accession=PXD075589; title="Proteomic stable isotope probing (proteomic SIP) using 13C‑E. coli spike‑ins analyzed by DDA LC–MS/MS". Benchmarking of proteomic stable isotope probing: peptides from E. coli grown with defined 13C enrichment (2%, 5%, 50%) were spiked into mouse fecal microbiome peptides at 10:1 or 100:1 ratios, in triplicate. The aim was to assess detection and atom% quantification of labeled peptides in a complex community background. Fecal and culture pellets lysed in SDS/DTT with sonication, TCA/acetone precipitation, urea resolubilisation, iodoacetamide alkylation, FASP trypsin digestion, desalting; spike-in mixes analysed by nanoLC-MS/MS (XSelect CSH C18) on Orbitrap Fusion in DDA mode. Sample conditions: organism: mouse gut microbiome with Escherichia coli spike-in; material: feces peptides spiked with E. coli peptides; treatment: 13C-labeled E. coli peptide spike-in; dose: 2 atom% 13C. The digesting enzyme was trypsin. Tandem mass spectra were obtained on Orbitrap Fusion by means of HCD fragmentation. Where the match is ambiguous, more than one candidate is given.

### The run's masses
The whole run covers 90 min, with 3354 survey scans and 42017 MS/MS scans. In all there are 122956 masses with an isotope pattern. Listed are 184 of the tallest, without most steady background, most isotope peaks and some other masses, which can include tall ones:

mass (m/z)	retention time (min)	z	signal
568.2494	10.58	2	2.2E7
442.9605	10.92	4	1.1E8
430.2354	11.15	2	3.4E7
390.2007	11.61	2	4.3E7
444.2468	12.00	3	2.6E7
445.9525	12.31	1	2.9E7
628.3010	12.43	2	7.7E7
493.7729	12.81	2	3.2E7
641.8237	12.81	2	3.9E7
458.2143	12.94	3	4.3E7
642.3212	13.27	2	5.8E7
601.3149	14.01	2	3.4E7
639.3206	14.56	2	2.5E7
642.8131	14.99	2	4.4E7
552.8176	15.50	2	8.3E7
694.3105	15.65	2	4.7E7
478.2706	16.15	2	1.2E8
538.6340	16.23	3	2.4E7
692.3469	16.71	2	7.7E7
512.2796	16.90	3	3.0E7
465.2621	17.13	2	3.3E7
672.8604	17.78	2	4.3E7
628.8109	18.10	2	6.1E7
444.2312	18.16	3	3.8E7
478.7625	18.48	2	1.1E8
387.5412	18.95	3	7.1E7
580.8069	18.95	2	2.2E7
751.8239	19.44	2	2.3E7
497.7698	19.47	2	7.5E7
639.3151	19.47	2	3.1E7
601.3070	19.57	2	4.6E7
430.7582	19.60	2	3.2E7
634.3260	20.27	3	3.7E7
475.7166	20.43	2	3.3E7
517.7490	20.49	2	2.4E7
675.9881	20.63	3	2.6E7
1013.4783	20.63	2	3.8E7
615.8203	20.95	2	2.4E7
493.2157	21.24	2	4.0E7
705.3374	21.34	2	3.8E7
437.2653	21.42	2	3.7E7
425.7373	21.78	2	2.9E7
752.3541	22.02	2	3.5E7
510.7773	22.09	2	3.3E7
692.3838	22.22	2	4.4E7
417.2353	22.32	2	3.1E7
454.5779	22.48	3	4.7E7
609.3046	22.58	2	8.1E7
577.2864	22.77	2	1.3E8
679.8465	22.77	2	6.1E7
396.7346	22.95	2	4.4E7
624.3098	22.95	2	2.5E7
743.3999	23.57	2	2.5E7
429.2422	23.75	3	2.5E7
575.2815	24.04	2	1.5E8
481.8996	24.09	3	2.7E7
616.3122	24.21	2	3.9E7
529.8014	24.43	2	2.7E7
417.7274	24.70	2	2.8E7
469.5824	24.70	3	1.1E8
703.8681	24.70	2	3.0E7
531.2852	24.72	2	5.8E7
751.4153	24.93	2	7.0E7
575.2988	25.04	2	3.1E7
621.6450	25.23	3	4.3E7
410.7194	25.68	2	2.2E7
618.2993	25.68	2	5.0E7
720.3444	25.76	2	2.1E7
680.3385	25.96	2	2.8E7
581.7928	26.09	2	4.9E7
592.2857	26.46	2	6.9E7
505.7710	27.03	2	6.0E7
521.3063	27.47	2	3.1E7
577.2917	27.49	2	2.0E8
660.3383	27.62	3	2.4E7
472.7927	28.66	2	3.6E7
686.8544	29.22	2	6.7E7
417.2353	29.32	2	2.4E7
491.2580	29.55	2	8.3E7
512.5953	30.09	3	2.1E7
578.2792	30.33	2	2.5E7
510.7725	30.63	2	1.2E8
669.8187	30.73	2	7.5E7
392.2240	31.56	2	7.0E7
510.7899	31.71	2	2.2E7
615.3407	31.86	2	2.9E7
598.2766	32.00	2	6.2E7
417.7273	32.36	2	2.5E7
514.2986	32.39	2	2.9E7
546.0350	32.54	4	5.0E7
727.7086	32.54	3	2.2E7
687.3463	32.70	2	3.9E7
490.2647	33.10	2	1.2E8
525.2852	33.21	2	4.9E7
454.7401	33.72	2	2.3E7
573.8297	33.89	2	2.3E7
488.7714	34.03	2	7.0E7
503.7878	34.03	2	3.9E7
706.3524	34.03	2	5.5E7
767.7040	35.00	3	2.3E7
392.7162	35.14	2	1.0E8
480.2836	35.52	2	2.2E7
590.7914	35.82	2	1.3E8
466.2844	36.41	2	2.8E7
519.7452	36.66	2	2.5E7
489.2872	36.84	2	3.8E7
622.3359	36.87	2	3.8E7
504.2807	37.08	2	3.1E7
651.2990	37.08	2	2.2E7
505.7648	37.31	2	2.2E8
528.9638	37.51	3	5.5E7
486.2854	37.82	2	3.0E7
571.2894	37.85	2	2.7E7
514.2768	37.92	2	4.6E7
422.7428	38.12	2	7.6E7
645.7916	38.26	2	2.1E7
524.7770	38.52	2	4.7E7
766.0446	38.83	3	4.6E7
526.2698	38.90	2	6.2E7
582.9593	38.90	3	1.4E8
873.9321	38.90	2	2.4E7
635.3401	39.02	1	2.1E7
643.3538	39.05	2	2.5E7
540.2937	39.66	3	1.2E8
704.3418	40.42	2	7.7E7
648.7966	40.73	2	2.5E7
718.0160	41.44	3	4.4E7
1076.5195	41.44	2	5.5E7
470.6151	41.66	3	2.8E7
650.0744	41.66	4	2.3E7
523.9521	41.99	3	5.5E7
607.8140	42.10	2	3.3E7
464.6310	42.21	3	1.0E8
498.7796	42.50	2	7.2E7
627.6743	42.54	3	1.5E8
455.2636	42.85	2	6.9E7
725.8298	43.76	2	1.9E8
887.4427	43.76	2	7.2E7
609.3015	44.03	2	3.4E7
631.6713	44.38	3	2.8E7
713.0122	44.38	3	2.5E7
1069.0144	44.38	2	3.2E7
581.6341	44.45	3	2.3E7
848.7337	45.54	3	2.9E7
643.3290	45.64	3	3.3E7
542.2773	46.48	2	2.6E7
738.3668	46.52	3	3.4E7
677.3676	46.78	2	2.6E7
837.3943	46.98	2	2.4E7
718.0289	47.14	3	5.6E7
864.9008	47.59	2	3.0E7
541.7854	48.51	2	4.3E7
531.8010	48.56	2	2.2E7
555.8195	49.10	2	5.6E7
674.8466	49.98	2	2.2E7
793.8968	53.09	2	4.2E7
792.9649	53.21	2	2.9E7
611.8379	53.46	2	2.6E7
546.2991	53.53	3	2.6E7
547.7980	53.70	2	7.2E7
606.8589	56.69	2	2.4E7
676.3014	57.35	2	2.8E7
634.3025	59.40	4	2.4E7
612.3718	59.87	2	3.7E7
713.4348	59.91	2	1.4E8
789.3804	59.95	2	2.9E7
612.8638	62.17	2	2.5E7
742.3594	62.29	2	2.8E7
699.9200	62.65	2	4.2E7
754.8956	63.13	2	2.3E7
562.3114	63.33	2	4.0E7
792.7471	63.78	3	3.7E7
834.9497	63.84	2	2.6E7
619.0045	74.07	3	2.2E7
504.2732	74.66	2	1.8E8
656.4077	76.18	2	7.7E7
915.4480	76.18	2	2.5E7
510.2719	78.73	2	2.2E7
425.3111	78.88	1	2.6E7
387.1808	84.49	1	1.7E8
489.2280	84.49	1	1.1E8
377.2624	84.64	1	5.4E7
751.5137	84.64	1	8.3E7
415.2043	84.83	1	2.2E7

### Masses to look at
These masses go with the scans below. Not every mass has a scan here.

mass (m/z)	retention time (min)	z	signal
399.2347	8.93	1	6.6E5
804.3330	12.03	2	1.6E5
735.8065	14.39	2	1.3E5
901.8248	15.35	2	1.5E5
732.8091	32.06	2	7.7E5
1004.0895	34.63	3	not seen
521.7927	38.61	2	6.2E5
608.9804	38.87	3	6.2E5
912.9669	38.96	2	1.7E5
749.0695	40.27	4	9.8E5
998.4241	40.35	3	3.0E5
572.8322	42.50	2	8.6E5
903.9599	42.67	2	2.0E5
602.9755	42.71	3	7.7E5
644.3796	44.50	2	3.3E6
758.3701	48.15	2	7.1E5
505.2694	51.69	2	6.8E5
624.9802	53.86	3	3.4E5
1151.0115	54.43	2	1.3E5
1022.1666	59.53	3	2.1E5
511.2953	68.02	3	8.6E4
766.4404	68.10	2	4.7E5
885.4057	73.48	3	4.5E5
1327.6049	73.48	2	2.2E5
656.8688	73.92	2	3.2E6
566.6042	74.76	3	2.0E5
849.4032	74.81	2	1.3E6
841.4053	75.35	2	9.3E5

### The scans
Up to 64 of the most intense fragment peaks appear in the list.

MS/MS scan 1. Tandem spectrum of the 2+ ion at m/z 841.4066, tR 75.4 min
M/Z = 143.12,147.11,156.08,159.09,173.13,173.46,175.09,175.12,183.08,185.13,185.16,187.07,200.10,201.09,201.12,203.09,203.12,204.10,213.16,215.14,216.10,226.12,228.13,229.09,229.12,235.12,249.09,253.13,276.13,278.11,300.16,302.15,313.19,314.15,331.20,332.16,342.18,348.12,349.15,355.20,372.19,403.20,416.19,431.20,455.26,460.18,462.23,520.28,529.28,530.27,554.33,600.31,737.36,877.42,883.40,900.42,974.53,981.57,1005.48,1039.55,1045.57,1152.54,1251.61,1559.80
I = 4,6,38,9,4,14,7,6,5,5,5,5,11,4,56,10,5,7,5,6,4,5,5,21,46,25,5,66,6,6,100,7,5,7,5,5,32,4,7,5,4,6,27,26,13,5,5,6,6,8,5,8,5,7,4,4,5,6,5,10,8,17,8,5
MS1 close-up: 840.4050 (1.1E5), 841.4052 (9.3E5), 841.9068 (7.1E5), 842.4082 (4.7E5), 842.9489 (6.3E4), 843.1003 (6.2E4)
Annotated peaks: 156.08 y1, 253.13 y2, 416.19 y3, 529.28 y4, 600.31 y5, 877.42 y7, 1005.48 y8, 1152.54 y9, 1251.61 y10, 229.12 b2, 300.16 b3, 431.20 b4, 530.27 b5, 235.12 y2-H2O, 201.12 a2, 403.20 a4, 175.09 internal-AM-CO, 185.13 internal-IA, 203.09 internal-AM, 276.13 internal-FQ, 278.11 internal-NY, 302.15 internal-AMV, 349.15 internal-NYA, 462.23 internal-NYAL
ID: DIAMVFQNYALYPH, confident

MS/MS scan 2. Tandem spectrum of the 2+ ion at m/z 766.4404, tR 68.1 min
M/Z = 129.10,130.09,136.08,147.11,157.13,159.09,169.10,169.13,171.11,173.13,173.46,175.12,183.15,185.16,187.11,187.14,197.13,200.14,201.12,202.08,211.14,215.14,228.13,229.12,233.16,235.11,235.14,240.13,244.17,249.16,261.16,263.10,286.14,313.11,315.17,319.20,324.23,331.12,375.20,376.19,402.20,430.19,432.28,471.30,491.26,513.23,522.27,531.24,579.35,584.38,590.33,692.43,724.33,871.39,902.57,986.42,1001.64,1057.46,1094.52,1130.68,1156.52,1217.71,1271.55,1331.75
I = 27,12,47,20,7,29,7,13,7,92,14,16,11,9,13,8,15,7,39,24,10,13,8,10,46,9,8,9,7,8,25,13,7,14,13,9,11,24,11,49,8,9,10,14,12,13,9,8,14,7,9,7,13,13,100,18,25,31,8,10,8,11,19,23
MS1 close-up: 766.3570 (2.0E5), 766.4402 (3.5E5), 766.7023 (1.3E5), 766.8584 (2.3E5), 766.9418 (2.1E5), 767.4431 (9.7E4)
Annotated peaks: 147.11 y1, 319.20 y3, 432.28 y4, 579.35 y5, 692.43 y6, 902.57 y8, 1001.64 y9, 1130.68 y10, 1217.71 y11, 1331.75 y12, 201.12 b2, 315.17 b3, 402.20 b4, 531.24 b5, 129.10 y1-H2O, 130.09 y1-NH3, 200.14 y2-H2O, 513.23 b5-H2O, 173.13 a2, 313.11 internal-NSE-H2O, 324.23 internal-PII, 331.12 internal-NSE, 430.19 internal-VNSE, 471.30 internal-PIIF, 584.38 internal-PIIFL
ID: TVNSEVPIIFLTAK, confident

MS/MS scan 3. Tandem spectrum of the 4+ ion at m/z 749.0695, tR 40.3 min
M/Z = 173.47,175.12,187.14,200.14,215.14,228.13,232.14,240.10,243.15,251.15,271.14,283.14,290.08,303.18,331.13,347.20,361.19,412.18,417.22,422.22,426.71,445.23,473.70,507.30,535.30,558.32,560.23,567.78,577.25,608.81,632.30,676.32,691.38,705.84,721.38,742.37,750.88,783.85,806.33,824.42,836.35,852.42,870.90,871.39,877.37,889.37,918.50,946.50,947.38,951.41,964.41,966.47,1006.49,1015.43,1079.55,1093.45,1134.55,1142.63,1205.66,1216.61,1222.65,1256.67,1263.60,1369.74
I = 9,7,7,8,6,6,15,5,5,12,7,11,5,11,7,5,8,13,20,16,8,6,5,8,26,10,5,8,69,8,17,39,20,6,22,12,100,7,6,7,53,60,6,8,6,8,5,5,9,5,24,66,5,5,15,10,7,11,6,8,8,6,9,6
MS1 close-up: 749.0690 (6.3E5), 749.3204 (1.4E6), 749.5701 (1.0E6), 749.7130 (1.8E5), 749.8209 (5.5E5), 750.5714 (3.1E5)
Annotated peaks: 175.12 y1, 232.14 y2, 303.18 y3, 417.22 y4, 577.25 y5, 676.32 y6, 836.35 y7, 964.41 y8, 1093.45 y9, 251.15 b2, 445.23 b4, 558.32 b5, 721.38 b6, 361.19 b6++, 852.42 b7, 426.71 b7++, 1006.49 b9, 1134.55 b10, 567.78 b10++, 1263.60 b11, 632.30 b11++, 705.84 b12++, 870.90 b15++, 1015.43 b17++, 560.23 y5-NH3, 947.38 y8-NH3, 824.42 a7, 283.14 internal-PGQ, 290.08 internal-C[Carbamidomethyl]E, 331.13 internal-TND, 412.18 internal-PGQE, 871.39 b15++ isotope
ID: LHGHLYMPGQEFTNDC[Carbamidomethyl]EQC[Carbamidomethyl]VC[Carbamidomethyl]NAGR, confident

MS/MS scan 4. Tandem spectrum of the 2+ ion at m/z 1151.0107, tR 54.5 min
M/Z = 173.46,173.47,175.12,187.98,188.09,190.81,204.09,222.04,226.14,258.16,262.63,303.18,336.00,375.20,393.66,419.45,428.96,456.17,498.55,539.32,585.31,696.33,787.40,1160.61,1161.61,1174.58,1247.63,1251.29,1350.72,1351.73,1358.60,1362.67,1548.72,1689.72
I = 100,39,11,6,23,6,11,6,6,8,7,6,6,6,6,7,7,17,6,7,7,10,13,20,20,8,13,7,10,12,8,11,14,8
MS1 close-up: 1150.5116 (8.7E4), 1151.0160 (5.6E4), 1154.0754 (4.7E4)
Annotated peaks: 175.12 y1, 375.20 y3, 787.40 y7, 1160.61 y10, 1247.63 y11, 1362.67 y12, 1548.72 y14, 585.31 y5-NH3, 456.17 b4-H2O, 1161.61 y10 isotope
ID: ETQDMFDADSPLYGQQVAER with an M+1 precursor, probable

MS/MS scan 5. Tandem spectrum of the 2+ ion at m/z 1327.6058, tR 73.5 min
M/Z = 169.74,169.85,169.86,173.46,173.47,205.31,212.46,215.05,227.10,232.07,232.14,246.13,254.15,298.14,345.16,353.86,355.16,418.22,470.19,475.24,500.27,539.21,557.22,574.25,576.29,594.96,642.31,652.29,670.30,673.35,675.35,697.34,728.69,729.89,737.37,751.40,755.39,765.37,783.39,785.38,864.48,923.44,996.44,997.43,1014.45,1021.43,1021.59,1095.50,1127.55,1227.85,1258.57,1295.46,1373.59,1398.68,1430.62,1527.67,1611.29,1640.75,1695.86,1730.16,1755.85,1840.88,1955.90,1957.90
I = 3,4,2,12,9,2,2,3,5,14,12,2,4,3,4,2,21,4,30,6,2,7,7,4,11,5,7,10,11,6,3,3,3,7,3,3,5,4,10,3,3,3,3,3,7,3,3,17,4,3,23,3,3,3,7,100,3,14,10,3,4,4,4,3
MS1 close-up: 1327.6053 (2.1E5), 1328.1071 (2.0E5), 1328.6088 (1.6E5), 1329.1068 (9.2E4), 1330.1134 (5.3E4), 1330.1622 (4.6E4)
Annotated peaks: 232.14 y2, 418.22 y3, 475.24 y4, 576.29 y5, 675.35 y6, 1095.50 y9, 1258.57 y10, 1373.59 y11, 1430.62 y12, 1527.67 y13, 1640.75 y14, 1840.88 y16, 1955.90 y17, 232.07 b2, 345.16 b3, 1014.45 b9, 1127.55 b10, 996.44 b9-H2O, 997.43 b9-NH3, 227.10 internal-PE, 355.16 internal-PEQ, 470.19 internal-PEQD, 557.22 internal-PEQDS, 670.30 internal-PEQDSL
ID: AC[Carbamidomethyl]IPEQDSLLPGDYPC[Carbamidomethyl]YVTGWGR, confident

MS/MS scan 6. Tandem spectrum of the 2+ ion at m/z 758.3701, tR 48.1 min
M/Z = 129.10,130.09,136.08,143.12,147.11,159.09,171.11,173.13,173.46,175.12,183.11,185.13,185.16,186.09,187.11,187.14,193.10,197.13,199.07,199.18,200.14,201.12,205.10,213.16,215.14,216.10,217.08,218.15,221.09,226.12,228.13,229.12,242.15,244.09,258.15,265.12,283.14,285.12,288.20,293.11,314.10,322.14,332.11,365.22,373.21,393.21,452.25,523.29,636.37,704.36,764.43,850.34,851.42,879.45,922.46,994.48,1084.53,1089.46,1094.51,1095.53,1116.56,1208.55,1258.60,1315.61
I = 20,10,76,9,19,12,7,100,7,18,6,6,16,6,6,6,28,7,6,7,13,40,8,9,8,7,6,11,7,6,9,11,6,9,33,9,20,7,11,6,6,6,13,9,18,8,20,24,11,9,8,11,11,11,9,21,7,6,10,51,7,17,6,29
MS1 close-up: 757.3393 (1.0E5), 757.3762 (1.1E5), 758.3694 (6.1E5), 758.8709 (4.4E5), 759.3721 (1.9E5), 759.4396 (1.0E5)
Annotated peaks: 147.11 y1, 218.15 y2, 365.22 y3, 452.25 y4, 523.29 y5, 636.37 y6, 764.43 y7, 879.45 y8, 994.48 y9, 1095.53 y10, 1258.60 y11, 1315.61 y12, 201.12 b2, 258.15 b3, 129.10 y1-H2O, 130.09 y1-NH3, 200.14 y2-H2O, 183.11 b2-H2O, 173.13 a2, 143.12 internal-LG-CO, 171.11 internal-LG, 185.13 internal-IA, 193.10 internal-GY-CO, 199.07 internal-TD-H2O, 216.10 internal-DQ-CO, 217.08 internal-TD, 221.09 internal-GY, 242.15 internal-QI, 244.09 internal-DQ, 265.12 internal-YT, 314.10 internal-TDD-H2O, 322.14 internal-GYT, 332.11 internal-TDD, 136.08 imm Y
ID: SLGYTDDQIASFAK, confident

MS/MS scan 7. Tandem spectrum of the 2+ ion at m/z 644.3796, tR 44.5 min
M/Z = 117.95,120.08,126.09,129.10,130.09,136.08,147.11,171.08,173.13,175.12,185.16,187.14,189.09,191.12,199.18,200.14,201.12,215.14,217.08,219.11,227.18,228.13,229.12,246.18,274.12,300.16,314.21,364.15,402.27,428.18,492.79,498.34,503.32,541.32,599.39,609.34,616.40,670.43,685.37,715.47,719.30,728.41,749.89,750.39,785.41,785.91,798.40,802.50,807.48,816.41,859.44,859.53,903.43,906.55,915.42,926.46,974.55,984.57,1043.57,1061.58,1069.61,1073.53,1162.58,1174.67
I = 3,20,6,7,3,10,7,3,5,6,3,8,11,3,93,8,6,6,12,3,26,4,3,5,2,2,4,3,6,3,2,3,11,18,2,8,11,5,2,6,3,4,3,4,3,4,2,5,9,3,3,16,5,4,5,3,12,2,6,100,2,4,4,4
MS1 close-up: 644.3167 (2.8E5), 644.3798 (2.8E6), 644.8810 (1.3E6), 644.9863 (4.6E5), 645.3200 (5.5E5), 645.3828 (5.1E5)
Annotated peaks: nothing assigned
ID: not identified

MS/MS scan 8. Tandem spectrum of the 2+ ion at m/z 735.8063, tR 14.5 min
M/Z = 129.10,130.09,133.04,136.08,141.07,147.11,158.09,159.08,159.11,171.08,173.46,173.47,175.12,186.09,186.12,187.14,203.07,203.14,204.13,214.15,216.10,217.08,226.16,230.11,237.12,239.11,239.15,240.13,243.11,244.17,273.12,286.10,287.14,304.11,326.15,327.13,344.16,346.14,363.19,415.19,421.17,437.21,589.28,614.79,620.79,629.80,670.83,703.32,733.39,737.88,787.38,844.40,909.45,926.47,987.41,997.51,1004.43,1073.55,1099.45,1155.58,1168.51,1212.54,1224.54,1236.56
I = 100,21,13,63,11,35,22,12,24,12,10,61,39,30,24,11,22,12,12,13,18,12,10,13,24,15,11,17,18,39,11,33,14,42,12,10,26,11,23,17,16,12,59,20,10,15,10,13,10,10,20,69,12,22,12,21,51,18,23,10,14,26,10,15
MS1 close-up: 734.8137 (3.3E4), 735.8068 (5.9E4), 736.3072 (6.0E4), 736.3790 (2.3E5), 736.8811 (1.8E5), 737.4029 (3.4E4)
Annotated peaks: 147.11 y1, 363.19 y3, 589.28 y5, 787.38 y7, 844.40 y8, 1004.43 y9, 203.07 b2, 304.11 b3, 129.10 y1-H2O, 130.09 y1-NH3, 987.41 y9-NH3, 286.10 b3-H2O, 133.04 imm C(cam), 136.08 imm Y
ID: SDTYC[Carbamidomethyl]GPTPESEK, confident

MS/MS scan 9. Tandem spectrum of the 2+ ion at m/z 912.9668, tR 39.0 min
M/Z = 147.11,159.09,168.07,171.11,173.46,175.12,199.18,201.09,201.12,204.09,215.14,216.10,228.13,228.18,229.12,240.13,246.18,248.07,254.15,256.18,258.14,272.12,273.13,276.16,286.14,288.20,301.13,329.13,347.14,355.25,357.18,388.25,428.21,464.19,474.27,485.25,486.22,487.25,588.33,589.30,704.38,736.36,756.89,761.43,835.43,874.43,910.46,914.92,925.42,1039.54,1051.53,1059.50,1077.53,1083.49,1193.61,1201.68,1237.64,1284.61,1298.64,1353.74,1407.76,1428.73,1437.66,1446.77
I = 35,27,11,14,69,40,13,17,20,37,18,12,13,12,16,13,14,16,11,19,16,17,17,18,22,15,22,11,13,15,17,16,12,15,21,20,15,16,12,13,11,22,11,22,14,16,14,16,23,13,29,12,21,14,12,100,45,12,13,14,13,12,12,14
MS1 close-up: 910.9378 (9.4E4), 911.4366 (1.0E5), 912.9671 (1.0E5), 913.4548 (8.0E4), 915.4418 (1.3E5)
Annotated peaks: 147.11 y1, 246.18 y2, 388.25 y4, 588.33 y6, 1237.64 y12, 1407.76 y14, 704.38 y14++, 248.07 b2, 347.14 b3, 1437.66 b14, 329.13 b3-H2O
ID: C[Carbamidomethyl]SVAGLDQHGVLAEAAVK, probable

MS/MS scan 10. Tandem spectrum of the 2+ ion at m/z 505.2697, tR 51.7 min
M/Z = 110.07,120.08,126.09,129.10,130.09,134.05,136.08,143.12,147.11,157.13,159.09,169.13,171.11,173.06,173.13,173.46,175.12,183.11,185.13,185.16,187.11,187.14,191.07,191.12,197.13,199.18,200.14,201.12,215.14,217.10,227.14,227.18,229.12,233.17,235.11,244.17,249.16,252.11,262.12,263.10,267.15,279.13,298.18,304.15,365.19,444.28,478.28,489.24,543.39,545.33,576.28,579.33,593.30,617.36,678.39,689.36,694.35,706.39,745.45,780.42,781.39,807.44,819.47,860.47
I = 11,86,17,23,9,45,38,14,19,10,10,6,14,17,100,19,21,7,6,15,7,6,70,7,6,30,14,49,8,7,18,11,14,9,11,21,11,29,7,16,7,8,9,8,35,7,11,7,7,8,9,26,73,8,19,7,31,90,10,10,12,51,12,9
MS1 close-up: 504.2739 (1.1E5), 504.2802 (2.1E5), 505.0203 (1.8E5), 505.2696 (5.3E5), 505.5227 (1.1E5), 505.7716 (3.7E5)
Annotated peaks: 134.05 y1, 191.07 y2, 304.15 y3, 252.11 b2, 365.19 b3, 478.28 b4, 593.30 b5, 706.39 b6, 819.47 b7, 173.06 y2-H2O, 576.28 b5-NH3, 689.36 b6-NH3, 678.39 a6, 110.07 imm H
ID: NHILDIIGD, confident

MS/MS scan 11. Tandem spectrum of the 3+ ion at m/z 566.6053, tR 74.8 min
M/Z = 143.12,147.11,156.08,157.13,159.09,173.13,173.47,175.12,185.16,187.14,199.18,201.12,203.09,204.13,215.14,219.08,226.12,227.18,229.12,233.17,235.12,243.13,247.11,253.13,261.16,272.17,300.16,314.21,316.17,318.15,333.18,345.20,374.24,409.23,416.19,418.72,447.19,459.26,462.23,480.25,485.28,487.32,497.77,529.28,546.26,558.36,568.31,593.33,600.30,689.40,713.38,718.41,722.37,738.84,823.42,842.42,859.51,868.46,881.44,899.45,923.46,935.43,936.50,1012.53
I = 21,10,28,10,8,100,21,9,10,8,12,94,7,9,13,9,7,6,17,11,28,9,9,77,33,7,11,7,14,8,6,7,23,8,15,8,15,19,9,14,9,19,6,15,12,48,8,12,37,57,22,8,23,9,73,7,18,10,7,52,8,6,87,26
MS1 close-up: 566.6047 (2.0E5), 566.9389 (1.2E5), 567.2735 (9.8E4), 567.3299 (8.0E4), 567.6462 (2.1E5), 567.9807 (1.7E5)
Relative to scan 1, this peptide measures about 16.00 Da heavier. Recurring here: that scan's b2, b3, y1, y2, y3 and y4. Shifted by that mass: scan 1's b4 to 447.19, b5 to 546.26.
Annotated peaks: 156.08 y1, 253.13 y2, 416.19 y3, 529.28 y4, 229.12 b2, 300.16 b3, 447.19 b4, 546.26 b5, 935.43 b8, 235.12 y2-H2O, 201.12 a2, 318.15 internal-AM[Oxidation]V, 462.23 internal-NYAL
ID: DIAM[Oxidation]VFQNYALYPH, confident

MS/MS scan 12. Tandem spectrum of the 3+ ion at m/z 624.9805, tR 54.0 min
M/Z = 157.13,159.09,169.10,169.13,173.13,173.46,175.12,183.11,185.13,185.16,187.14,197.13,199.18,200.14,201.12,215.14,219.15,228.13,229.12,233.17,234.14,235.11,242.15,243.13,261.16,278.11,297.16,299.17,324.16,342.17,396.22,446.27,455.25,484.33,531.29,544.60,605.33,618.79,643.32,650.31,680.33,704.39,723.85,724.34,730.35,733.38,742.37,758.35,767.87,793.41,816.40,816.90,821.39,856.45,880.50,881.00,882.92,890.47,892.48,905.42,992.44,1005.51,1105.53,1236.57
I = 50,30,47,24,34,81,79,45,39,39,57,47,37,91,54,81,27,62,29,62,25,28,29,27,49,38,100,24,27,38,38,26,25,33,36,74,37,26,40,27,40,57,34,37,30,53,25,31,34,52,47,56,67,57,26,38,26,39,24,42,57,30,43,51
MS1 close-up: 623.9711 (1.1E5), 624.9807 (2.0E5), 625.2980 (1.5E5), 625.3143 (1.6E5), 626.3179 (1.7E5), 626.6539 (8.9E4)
Annotated peaks: 234.14 y2, 643.32 y6, 730.35 y7, 992.44 y9, 1105.53 y10, 1236.57 y11, 618.79 y11++, 767.87 y14++, 816.40 y15++, 544.60 y15+++, 242.15 b3, 816.90 y15++ isotope
ID: AGLPAQVMIDFSHANSSK, possible; else AGLAPQVMIDFSHANSSK, possible

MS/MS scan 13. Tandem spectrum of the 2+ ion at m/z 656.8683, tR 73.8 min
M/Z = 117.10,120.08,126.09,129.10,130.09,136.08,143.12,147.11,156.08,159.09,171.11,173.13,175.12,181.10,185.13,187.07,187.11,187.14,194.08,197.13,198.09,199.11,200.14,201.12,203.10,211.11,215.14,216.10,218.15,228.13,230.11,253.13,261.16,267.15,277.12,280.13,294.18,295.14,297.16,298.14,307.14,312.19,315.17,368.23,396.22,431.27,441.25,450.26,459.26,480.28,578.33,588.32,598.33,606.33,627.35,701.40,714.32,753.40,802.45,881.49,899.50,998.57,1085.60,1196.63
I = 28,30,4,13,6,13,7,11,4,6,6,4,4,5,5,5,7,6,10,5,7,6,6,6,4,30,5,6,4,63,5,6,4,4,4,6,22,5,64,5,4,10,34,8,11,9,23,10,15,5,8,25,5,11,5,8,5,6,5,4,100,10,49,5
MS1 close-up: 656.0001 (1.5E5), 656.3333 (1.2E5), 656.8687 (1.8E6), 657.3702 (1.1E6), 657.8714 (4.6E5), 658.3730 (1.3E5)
Annotated peaks: 147.11 y1, 294.18 y2, 441.25 y3, 588.32 y4, 701.40 y5, 802.45 y6, 899.50 y7, 450.26 y7++, 998.57 y8, 1085.60 y9, 228.13 b2, 315.17 b3, 129.10 y1-H2O, 130.09 y1-NH3, 881.49 y7-H2O, 1196.63 y10-NH3, 598.33 y10-H2O++, 211.11 b2-NH3, 297.16 b3-H2O, 298.14 b3-NH3, 396.22 b4-H2O, 200.14 a2, 171.11 internal-PT-CO, 181.10 internal-PT-H2O, 187.11 internal-SV, 187.14 internal-TL-CO, 197.13 internal-VP, 198.09 internal-QS-H2O, 199.11 internal-PT, 215.14 internal-TL, 216.10 internal-QS, 261.16 internal-LF, 267.15 internal-FF-CO, 295.14 internal-FF, 312.19 internal-PTL, 459.26 internal-PTLF, 606.33 internal-PTLFF, 753.40 internal-PTLFFF, 120.08 imm F
ID: VQSVPTLFFFK, confident

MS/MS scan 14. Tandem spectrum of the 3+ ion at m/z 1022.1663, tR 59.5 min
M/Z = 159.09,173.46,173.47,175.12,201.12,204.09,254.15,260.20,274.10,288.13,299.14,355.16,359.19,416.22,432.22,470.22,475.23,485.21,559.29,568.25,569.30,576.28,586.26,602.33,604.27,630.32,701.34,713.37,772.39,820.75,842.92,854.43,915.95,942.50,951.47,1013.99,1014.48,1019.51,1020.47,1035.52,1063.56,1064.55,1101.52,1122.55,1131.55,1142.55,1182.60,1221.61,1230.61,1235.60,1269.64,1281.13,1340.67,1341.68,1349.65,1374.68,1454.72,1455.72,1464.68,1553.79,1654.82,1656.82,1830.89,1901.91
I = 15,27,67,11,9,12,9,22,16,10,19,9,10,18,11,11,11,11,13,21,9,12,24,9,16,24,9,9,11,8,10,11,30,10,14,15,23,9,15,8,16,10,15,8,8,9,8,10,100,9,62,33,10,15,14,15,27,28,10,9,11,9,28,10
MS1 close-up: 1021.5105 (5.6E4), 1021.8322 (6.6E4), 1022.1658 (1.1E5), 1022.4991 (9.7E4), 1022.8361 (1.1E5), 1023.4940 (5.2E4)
Annotated peaks: 260.20 y2, 1063.56 y9, 1235.60 y11, 1349.65 y12, 1464.68 y13, 1830.89 y17, 915.95 y17++, 1901.91 y18, 951.47 y18++, 1131.55 y22++, 1230.61 y24++, 1281.13 y25++, 604.27 b6, 701.34 b7, 569.30 y5-NH3, 1122.55 y22-H2O++, 1221.61 y24-H2O++, 299.14 b4-H2O, 485.21 b5-H2O, 586.26 b6-H2O, 576.28 a6, 254.15 internal-PGV, 274.10 internal-DGT, 559.29 internal-PTGGFV, 159.09 imm W
ID: GASTWTPTGGFVAPGVIDNGDGTYRPNDIK with an M+1 precursor, probable

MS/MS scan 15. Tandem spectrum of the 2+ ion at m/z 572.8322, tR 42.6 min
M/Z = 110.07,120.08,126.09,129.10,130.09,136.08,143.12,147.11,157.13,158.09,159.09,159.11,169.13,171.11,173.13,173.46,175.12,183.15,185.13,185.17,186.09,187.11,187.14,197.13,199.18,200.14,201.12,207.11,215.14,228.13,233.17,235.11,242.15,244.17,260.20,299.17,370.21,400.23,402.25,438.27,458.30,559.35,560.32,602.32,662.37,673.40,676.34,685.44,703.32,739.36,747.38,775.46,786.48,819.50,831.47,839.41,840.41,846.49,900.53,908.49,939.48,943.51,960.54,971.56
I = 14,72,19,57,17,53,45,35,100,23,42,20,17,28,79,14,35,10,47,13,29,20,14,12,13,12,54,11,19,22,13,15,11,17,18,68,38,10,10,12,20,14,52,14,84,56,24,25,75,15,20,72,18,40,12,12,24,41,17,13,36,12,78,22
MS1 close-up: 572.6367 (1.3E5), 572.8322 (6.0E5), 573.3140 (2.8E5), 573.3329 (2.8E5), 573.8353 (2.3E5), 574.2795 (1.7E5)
Annotated peaks: 147.11 y1, 260.20 y2, 662.37 y6, 775.46 y7, 846.49 y8, 960.54 y9, 185.13 b2, 299.17 b3, 370.21 b4, 129.10 y1-H2O, 130.09 y1-NH3, 943.51 y9-NH3, 157.13 a2
ID: ALNALSTDVLK, confident

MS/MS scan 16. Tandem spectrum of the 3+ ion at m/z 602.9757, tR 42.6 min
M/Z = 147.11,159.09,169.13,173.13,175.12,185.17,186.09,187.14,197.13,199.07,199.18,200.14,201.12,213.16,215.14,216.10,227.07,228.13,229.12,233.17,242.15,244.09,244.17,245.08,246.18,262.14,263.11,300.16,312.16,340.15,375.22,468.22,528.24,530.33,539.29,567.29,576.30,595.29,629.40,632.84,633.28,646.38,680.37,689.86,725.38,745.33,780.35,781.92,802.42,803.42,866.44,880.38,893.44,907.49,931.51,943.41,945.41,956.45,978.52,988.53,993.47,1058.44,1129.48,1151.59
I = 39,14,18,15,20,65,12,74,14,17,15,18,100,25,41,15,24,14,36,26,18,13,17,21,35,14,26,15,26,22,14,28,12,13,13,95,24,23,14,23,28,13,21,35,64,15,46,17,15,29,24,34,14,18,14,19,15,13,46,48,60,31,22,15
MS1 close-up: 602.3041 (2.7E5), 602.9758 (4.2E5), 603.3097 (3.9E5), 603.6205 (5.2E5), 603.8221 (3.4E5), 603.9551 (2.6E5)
Annotated peaks: 147.11 y1, 246.18 y2, 375.22 y3, 803.42 y7, 931.51 y8, 1151.59 y10, 576.30 y10++, 632.84 y11++, 689.86 y12++, 725.38 y13++, 781.92 y14++, 245.08 b2, 227.07 b2-H2O, 340.15 b3-H2O, 300.16 internal-DIA
ID: EDIANLGYKDDVVEVK, confident

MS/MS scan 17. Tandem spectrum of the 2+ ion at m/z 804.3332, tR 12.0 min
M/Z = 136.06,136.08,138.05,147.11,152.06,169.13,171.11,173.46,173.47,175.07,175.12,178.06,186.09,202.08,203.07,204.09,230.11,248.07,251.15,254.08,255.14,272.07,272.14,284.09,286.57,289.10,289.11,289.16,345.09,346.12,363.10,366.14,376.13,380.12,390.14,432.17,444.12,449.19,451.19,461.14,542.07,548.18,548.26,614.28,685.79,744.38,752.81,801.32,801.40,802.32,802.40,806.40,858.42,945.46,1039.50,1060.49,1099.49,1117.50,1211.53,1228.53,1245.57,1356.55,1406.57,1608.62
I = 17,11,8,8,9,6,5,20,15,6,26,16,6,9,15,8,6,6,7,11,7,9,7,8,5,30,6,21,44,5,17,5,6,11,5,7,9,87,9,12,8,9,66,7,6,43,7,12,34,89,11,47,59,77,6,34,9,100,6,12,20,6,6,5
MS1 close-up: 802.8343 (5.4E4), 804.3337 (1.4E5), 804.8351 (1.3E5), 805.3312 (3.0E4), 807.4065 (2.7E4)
Annotated peaks: 175.12 y1, 289.16 y2, 449.19 y3, 548.26 y4, 744.38 y6, 801.40 y7, 858.42 y8, 945.46 y9, 1060.49 y10, 1117.50 y11, 1245.57 y12, 203.07 b2, 363.10 b3, 548.18 b5, 272.14 y2-NH3, 432.17 y3-NH3, 1099.49 y11-H2O, 1228.53 y12-NH3, 614.28 y12-H2O++, 345.09 b3-H2O, 175.07 a2, 186.09 internal-QG, 202.08 internal-SGG, 248.07 internal-SC[Carbamidomethyl], 289.10 internal-C[Carbamidomethyl]Q, 346.12 internal-C[Carbamidomethyl]QG, 376.13 internal-SC[Carbamidomethyl]Q, 461.14 internal-C[Carbamidomethyl]QGD
ID: DSC[Carbamidomethyl]QGDSGGPVVC[Carbamidomethyl]NR, confident

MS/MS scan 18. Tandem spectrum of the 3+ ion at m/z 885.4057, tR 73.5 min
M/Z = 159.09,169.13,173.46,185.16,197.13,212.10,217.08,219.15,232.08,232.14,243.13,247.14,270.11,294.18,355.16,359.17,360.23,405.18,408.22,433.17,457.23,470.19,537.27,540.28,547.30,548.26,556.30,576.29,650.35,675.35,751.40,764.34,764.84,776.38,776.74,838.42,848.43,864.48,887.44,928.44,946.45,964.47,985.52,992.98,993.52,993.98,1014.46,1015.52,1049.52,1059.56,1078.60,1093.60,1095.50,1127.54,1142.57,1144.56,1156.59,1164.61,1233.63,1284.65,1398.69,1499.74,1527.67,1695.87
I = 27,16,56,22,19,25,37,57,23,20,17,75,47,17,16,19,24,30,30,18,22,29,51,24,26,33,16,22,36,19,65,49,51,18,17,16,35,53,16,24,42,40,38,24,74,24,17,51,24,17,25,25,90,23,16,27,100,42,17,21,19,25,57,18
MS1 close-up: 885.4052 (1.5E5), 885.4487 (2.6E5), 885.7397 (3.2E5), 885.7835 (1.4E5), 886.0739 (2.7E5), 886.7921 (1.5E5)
The same neutral mass as scan 5, in a different charge state and at about the same time. Shared peaks include that scan's b2, b9, b10, y2, y5, y9 and y13.
Annotated peaks: 232.14 y2, 576.29 y5, 838.42 y7, 1095.50 y9, 548.26 y9++, 1527.67 y13, 764.34 y13++, 232.08 b2, 1014.46 b9, 1127.54 b10, 457.23 y4-H2O, 159.09 imm W, 764.84 y13++ isotope
ID: AC[Carbamidomethyl]IPEQDSLLPGDYPC[Carbamidomethyl]YVTGWGR, probable

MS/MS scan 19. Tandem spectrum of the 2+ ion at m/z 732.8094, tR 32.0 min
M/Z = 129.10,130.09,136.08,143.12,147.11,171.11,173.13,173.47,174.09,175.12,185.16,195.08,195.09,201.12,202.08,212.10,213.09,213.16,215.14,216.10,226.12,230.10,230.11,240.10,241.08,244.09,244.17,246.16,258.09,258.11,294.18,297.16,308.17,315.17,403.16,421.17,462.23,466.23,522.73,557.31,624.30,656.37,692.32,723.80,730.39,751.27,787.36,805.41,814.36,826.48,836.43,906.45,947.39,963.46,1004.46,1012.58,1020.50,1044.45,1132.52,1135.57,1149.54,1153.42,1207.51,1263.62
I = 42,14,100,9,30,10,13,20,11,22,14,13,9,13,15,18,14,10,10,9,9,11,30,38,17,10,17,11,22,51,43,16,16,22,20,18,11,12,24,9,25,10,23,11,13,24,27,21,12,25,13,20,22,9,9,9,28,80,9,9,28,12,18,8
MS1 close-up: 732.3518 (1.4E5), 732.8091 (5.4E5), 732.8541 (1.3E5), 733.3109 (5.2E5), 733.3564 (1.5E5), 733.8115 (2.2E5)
Annotated peaks: 147.11 y1, 294.18 y2, 466.23 y4, 624.30 y6, 787.36 y7, 947.39 y8, 1044.45 y9, 522.73 y9++, 1207.51 y10, 258.11 b2, 421.17 b3, 129.10 y1-H2O, 130.09 y1-NH3, 240.10 b2-H2O, 241.08 b2-NH3, 403.16 b3-H2O, 1153.42 b10-H2O, 230.11 a2, 723.80 p-H2O++, 216.10 internal-GTG, 230.10 internal-PC[Carbamidomethyl]-CO, 258.09 internal-PC[Carbamidomethyl], 136.08 imm Y
ID: QEYPC[Carbamidomethyl]YGTGDFK, confident
Looks chimeric with: NSLENTLTESEAR/2 at m/z 732.35, with 175.12 y1, 202.08 b2, 246.16 y2, 315.17 b3, 462.23 y4, 692.32 y6, 805.41 y7, 906.45 y8, 1020.50 y9, 1149.54 y10

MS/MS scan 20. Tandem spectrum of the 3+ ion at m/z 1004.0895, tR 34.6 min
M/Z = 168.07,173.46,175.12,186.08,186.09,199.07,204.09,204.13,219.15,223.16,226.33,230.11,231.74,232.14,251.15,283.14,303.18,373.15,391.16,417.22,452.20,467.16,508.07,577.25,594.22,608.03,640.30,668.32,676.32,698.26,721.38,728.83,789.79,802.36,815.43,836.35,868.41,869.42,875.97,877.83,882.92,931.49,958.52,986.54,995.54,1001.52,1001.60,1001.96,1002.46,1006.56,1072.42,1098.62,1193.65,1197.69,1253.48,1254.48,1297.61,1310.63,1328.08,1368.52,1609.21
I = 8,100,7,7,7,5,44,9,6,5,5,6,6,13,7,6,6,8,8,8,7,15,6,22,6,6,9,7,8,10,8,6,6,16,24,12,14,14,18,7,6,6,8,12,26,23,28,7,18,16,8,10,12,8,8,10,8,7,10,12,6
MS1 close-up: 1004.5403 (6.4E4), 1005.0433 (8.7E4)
Annotated peaks: 175.12 y1, 232.14 y2, 303.18 y3, 417.22 y4, 577.25 y5, 676.32 y6, 836.35 y7, 1253.48 y10, 1368.52 y11, 251.15 b2, 721.38 b6, 868.41 b7, 640.30 b11++, 223.16 a2, 869.42 b7 isotope, 1254.48 y10 isotope
ID: LHGHLYM[Oxidation]PGQEFTNDC[Carbamidomethyl]EQC[Carbamidomethyl]VC[Carbamidomethyl]NAGR with an M+1 precursor, probable

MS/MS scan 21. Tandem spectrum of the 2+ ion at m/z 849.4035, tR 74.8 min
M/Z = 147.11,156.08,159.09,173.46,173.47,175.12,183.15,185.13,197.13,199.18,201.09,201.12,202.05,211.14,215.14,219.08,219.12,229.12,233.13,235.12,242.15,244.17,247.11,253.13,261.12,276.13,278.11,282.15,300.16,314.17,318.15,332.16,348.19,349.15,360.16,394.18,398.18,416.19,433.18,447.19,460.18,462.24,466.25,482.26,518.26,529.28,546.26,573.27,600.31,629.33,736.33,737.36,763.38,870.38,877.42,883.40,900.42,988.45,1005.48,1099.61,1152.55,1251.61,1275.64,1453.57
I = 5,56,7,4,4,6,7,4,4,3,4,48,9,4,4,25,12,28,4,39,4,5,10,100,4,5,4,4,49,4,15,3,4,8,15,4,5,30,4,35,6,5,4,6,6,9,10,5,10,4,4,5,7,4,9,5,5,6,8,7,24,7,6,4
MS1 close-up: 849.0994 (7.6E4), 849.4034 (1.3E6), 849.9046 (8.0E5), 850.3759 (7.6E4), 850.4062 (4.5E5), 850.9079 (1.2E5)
The same neutral mass as scan 11, in a different charge state and at about the same time. Shared peaks include scan 11's b2, b3, b4, b5, y1, y2, y3 and y4.
Annotated peaks: 156.08 y1, 253.13 y2, 416.19 y3, 529.28 y4, 600.31 y5, 763.38 y6, 877.42 y7, 1005.48 y8, 1152.55 y9, 1251.61 y10, 229.12 b2, 300.16 b3, 447.19 b4, 546.26 b5, 235.12 y2-H2O, 398.18 y3-H2O, 988.45 y8-NH3, 282.15 b3-H2O, 482.26 b5-CH4SO, 629.33 b6-CH4SO, 201.12 a2, 518.26 a5, 185.13 internal-IA, 219.08 internal-AM[Oxidation], 219.12 internal-M[Oxidation]V-CO, 233.13 internal-YP-CO, 247.11 internal-M[Oxidation]V, 261.12 internal-YP, 276.13 internal-FQ, 278.11 internal-NY, 318.15 internal-AM[Oxidation]V, 332.16 internal-IAM[Oxidation], 348.19 internal-YAL, 349.15 internal-NYA, 394.18 internal-M[Oxidation]VF, 462.24 internal-NYAL
ID: DIAM[Oxidation]VFQNYALYPH, confident

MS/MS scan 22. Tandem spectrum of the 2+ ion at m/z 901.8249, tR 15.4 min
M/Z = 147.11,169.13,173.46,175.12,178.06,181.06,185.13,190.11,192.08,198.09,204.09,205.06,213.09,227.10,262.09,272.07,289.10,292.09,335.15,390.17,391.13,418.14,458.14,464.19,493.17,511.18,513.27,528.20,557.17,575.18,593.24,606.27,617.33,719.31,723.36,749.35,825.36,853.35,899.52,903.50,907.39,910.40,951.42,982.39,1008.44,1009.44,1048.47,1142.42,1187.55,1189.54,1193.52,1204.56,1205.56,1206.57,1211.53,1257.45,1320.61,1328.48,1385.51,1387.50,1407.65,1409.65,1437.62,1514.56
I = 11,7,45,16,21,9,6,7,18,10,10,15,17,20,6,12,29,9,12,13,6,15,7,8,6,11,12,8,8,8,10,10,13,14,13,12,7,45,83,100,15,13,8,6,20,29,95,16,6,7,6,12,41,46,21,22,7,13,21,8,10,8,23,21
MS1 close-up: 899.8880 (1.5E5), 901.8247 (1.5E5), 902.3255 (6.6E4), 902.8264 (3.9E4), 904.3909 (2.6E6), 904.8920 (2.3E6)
Annotated peaks: 175.12 y1, 335.15 y2, 464.19 y3, 593.24 y4, 853.35 y6, 982.39 y7, 1142.42 y8, 1257.45 y9, 1328.48 y10, 1385.51 y11, 1514.56 y12, 289.10 b2, 418.14 b3, 272.07 b2-NH3, 458.14 b4-NH3, 390.17 internal-EPY
ID: C[Carbamidomethyl]QEGADC[Carbamidomethyl]EPYEEC[Carbamidomethyl]R, confident

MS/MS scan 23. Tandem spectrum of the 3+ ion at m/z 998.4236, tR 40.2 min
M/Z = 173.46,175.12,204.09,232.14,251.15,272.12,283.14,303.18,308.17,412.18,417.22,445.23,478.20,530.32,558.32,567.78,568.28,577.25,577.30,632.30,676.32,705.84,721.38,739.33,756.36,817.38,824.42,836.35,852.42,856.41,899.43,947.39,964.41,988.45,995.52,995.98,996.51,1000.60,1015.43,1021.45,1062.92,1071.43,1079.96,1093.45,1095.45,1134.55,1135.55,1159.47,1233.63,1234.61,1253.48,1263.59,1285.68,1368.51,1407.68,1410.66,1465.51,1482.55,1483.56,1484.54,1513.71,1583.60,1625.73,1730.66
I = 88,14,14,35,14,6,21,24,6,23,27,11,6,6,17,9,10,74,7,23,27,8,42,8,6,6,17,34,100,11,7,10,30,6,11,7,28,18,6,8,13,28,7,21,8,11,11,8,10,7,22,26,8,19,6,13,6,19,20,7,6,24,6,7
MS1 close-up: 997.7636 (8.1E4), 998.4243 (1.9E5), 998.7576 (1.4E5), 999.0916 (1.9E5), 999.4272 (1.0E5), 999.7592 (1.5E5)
Same neutral mass as scan 3, in a different charge state and at about the same time. The peaks in common include that scan's y2, y3, y4, y5, y6, y7, y8 and y9.
Annotated peaks: 175.12 y1, 232.14 y2, 303.18 y3, 417.22 y4, 577.25 y5, 676.32 y6, 836.35 y7, 964.41 y8, 1093.45 y9, 1253.48 y10, 1368.51 y11, 1482.55 y12, 1583.60 y13, 1730.66 y14, 1071.43 y18++, 251.15 b2, 308.17 b3, 445.23 b4, 558.32 b5, 721.38 b6, 852.42 b7, 1134.55 b10, 567.78 b10++, 1263.59 b11, 632.30 b11++, 1410.66 b12, 705.84 b12++, 756.36 b13++, 1015.43 b17++, 1159.47 b19++, 947.39 y8-NH3, 1062.92 y18-NH3++, 530.32 a5, 824.42 a7, 283.14 internal-PGQ, 412.18 internal-PGQE, 478.20 internal-FTND, 568.28 b10++ isotope, 1135.55 b10 isotope, 1483.56 y12 isotope
ID: LHGHLYMPGQEFTNDC[Carbamidomethyl]EQC[Carbamidomethyl]VC[Carbamidomethyl]NAGR, confident

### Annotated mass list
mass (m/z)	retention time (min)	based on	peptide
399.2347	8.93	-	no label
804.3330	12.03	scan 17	DSC[Carbamidomethyl]QGDSGGPVVC[Carbamidomethyl]NR
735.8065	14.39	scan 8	SDTYC[Carbamidomethyl]GPTPESEK
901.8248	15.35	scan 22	C[Carbamidomethyl]QEGADC[Carbamidomethyl]EPYEEC[Carbamidomethyl]R
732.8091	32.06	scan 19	QEYPC[Carbamidomethyl]YGTGDFK
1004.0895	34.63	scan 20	LHGHLYM[Oxidation]PGQEFTNDC[Carbamidomethyl]EQC[Carbamidomethyl]VC[Carbamidomethyl]NAGR with an M+1 precursor
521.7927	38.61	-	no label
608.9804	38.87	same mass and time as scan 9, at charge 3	C[Carbamidomethyl]SVAGLDQHGVLAEAAVK
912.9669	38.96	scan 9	C[Carbamidomethyl]SVAGLDQHGVLAEAAVK
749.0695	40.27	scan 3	LHGHLYMPGQEFTNDC[Carbamidomethyl]EQC[Carbamidomethyl]VC[Carbamidomethyl]NAGR
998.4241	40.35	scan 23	LHGHLYMPGQEFTNDC[Carbamidomethyl]EQC[Carbamidomethyl]VC[Carbamidomethyl]NAGR
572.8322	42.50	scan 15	ALNALSTDVLK
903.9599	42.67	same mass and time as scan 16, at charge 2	EDIANLGYKDDVVEVK
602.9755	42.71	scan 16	EDIANLGYKDDVVEVK
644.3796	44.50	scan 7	no label
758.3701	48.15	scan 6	SLGYTDDQIASFAK
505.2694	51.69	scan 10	NHILDIIGD
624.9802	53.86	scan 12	AGLPAQVMIDFSHANSSK (uncertain)
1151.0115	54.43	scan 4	ETQDMFDADSPLYGQQVAER with an M+1 precursor
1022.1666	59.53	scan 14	GASTWTPTGGFVAPGVIDNGDGTYRPNDIK with an M+1 precursor
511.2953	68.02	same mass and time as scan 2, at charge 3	TVNSEVPIIFLTAK
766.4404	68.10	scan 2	TVNSEVPIIFLTAK
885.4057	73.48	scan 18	AC[Carbamidomethyl]IPEQDSLLPGDYPC[Carbamidomethyl]YVTGWGR
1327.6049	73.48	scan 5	AC[Carbamidomethyl]IPEQDSLLPGDYPC[Carbamidomethyl]YVTGWGR
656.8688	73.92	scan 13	VQSVPTLFFFK
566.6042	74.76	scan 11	DIAM[Oxidation]VFQNYALYPH
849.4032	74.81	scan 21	DIAM[Oxidation]VFQNYALYPH
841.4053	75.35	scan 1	DIAMVFQNYALYPH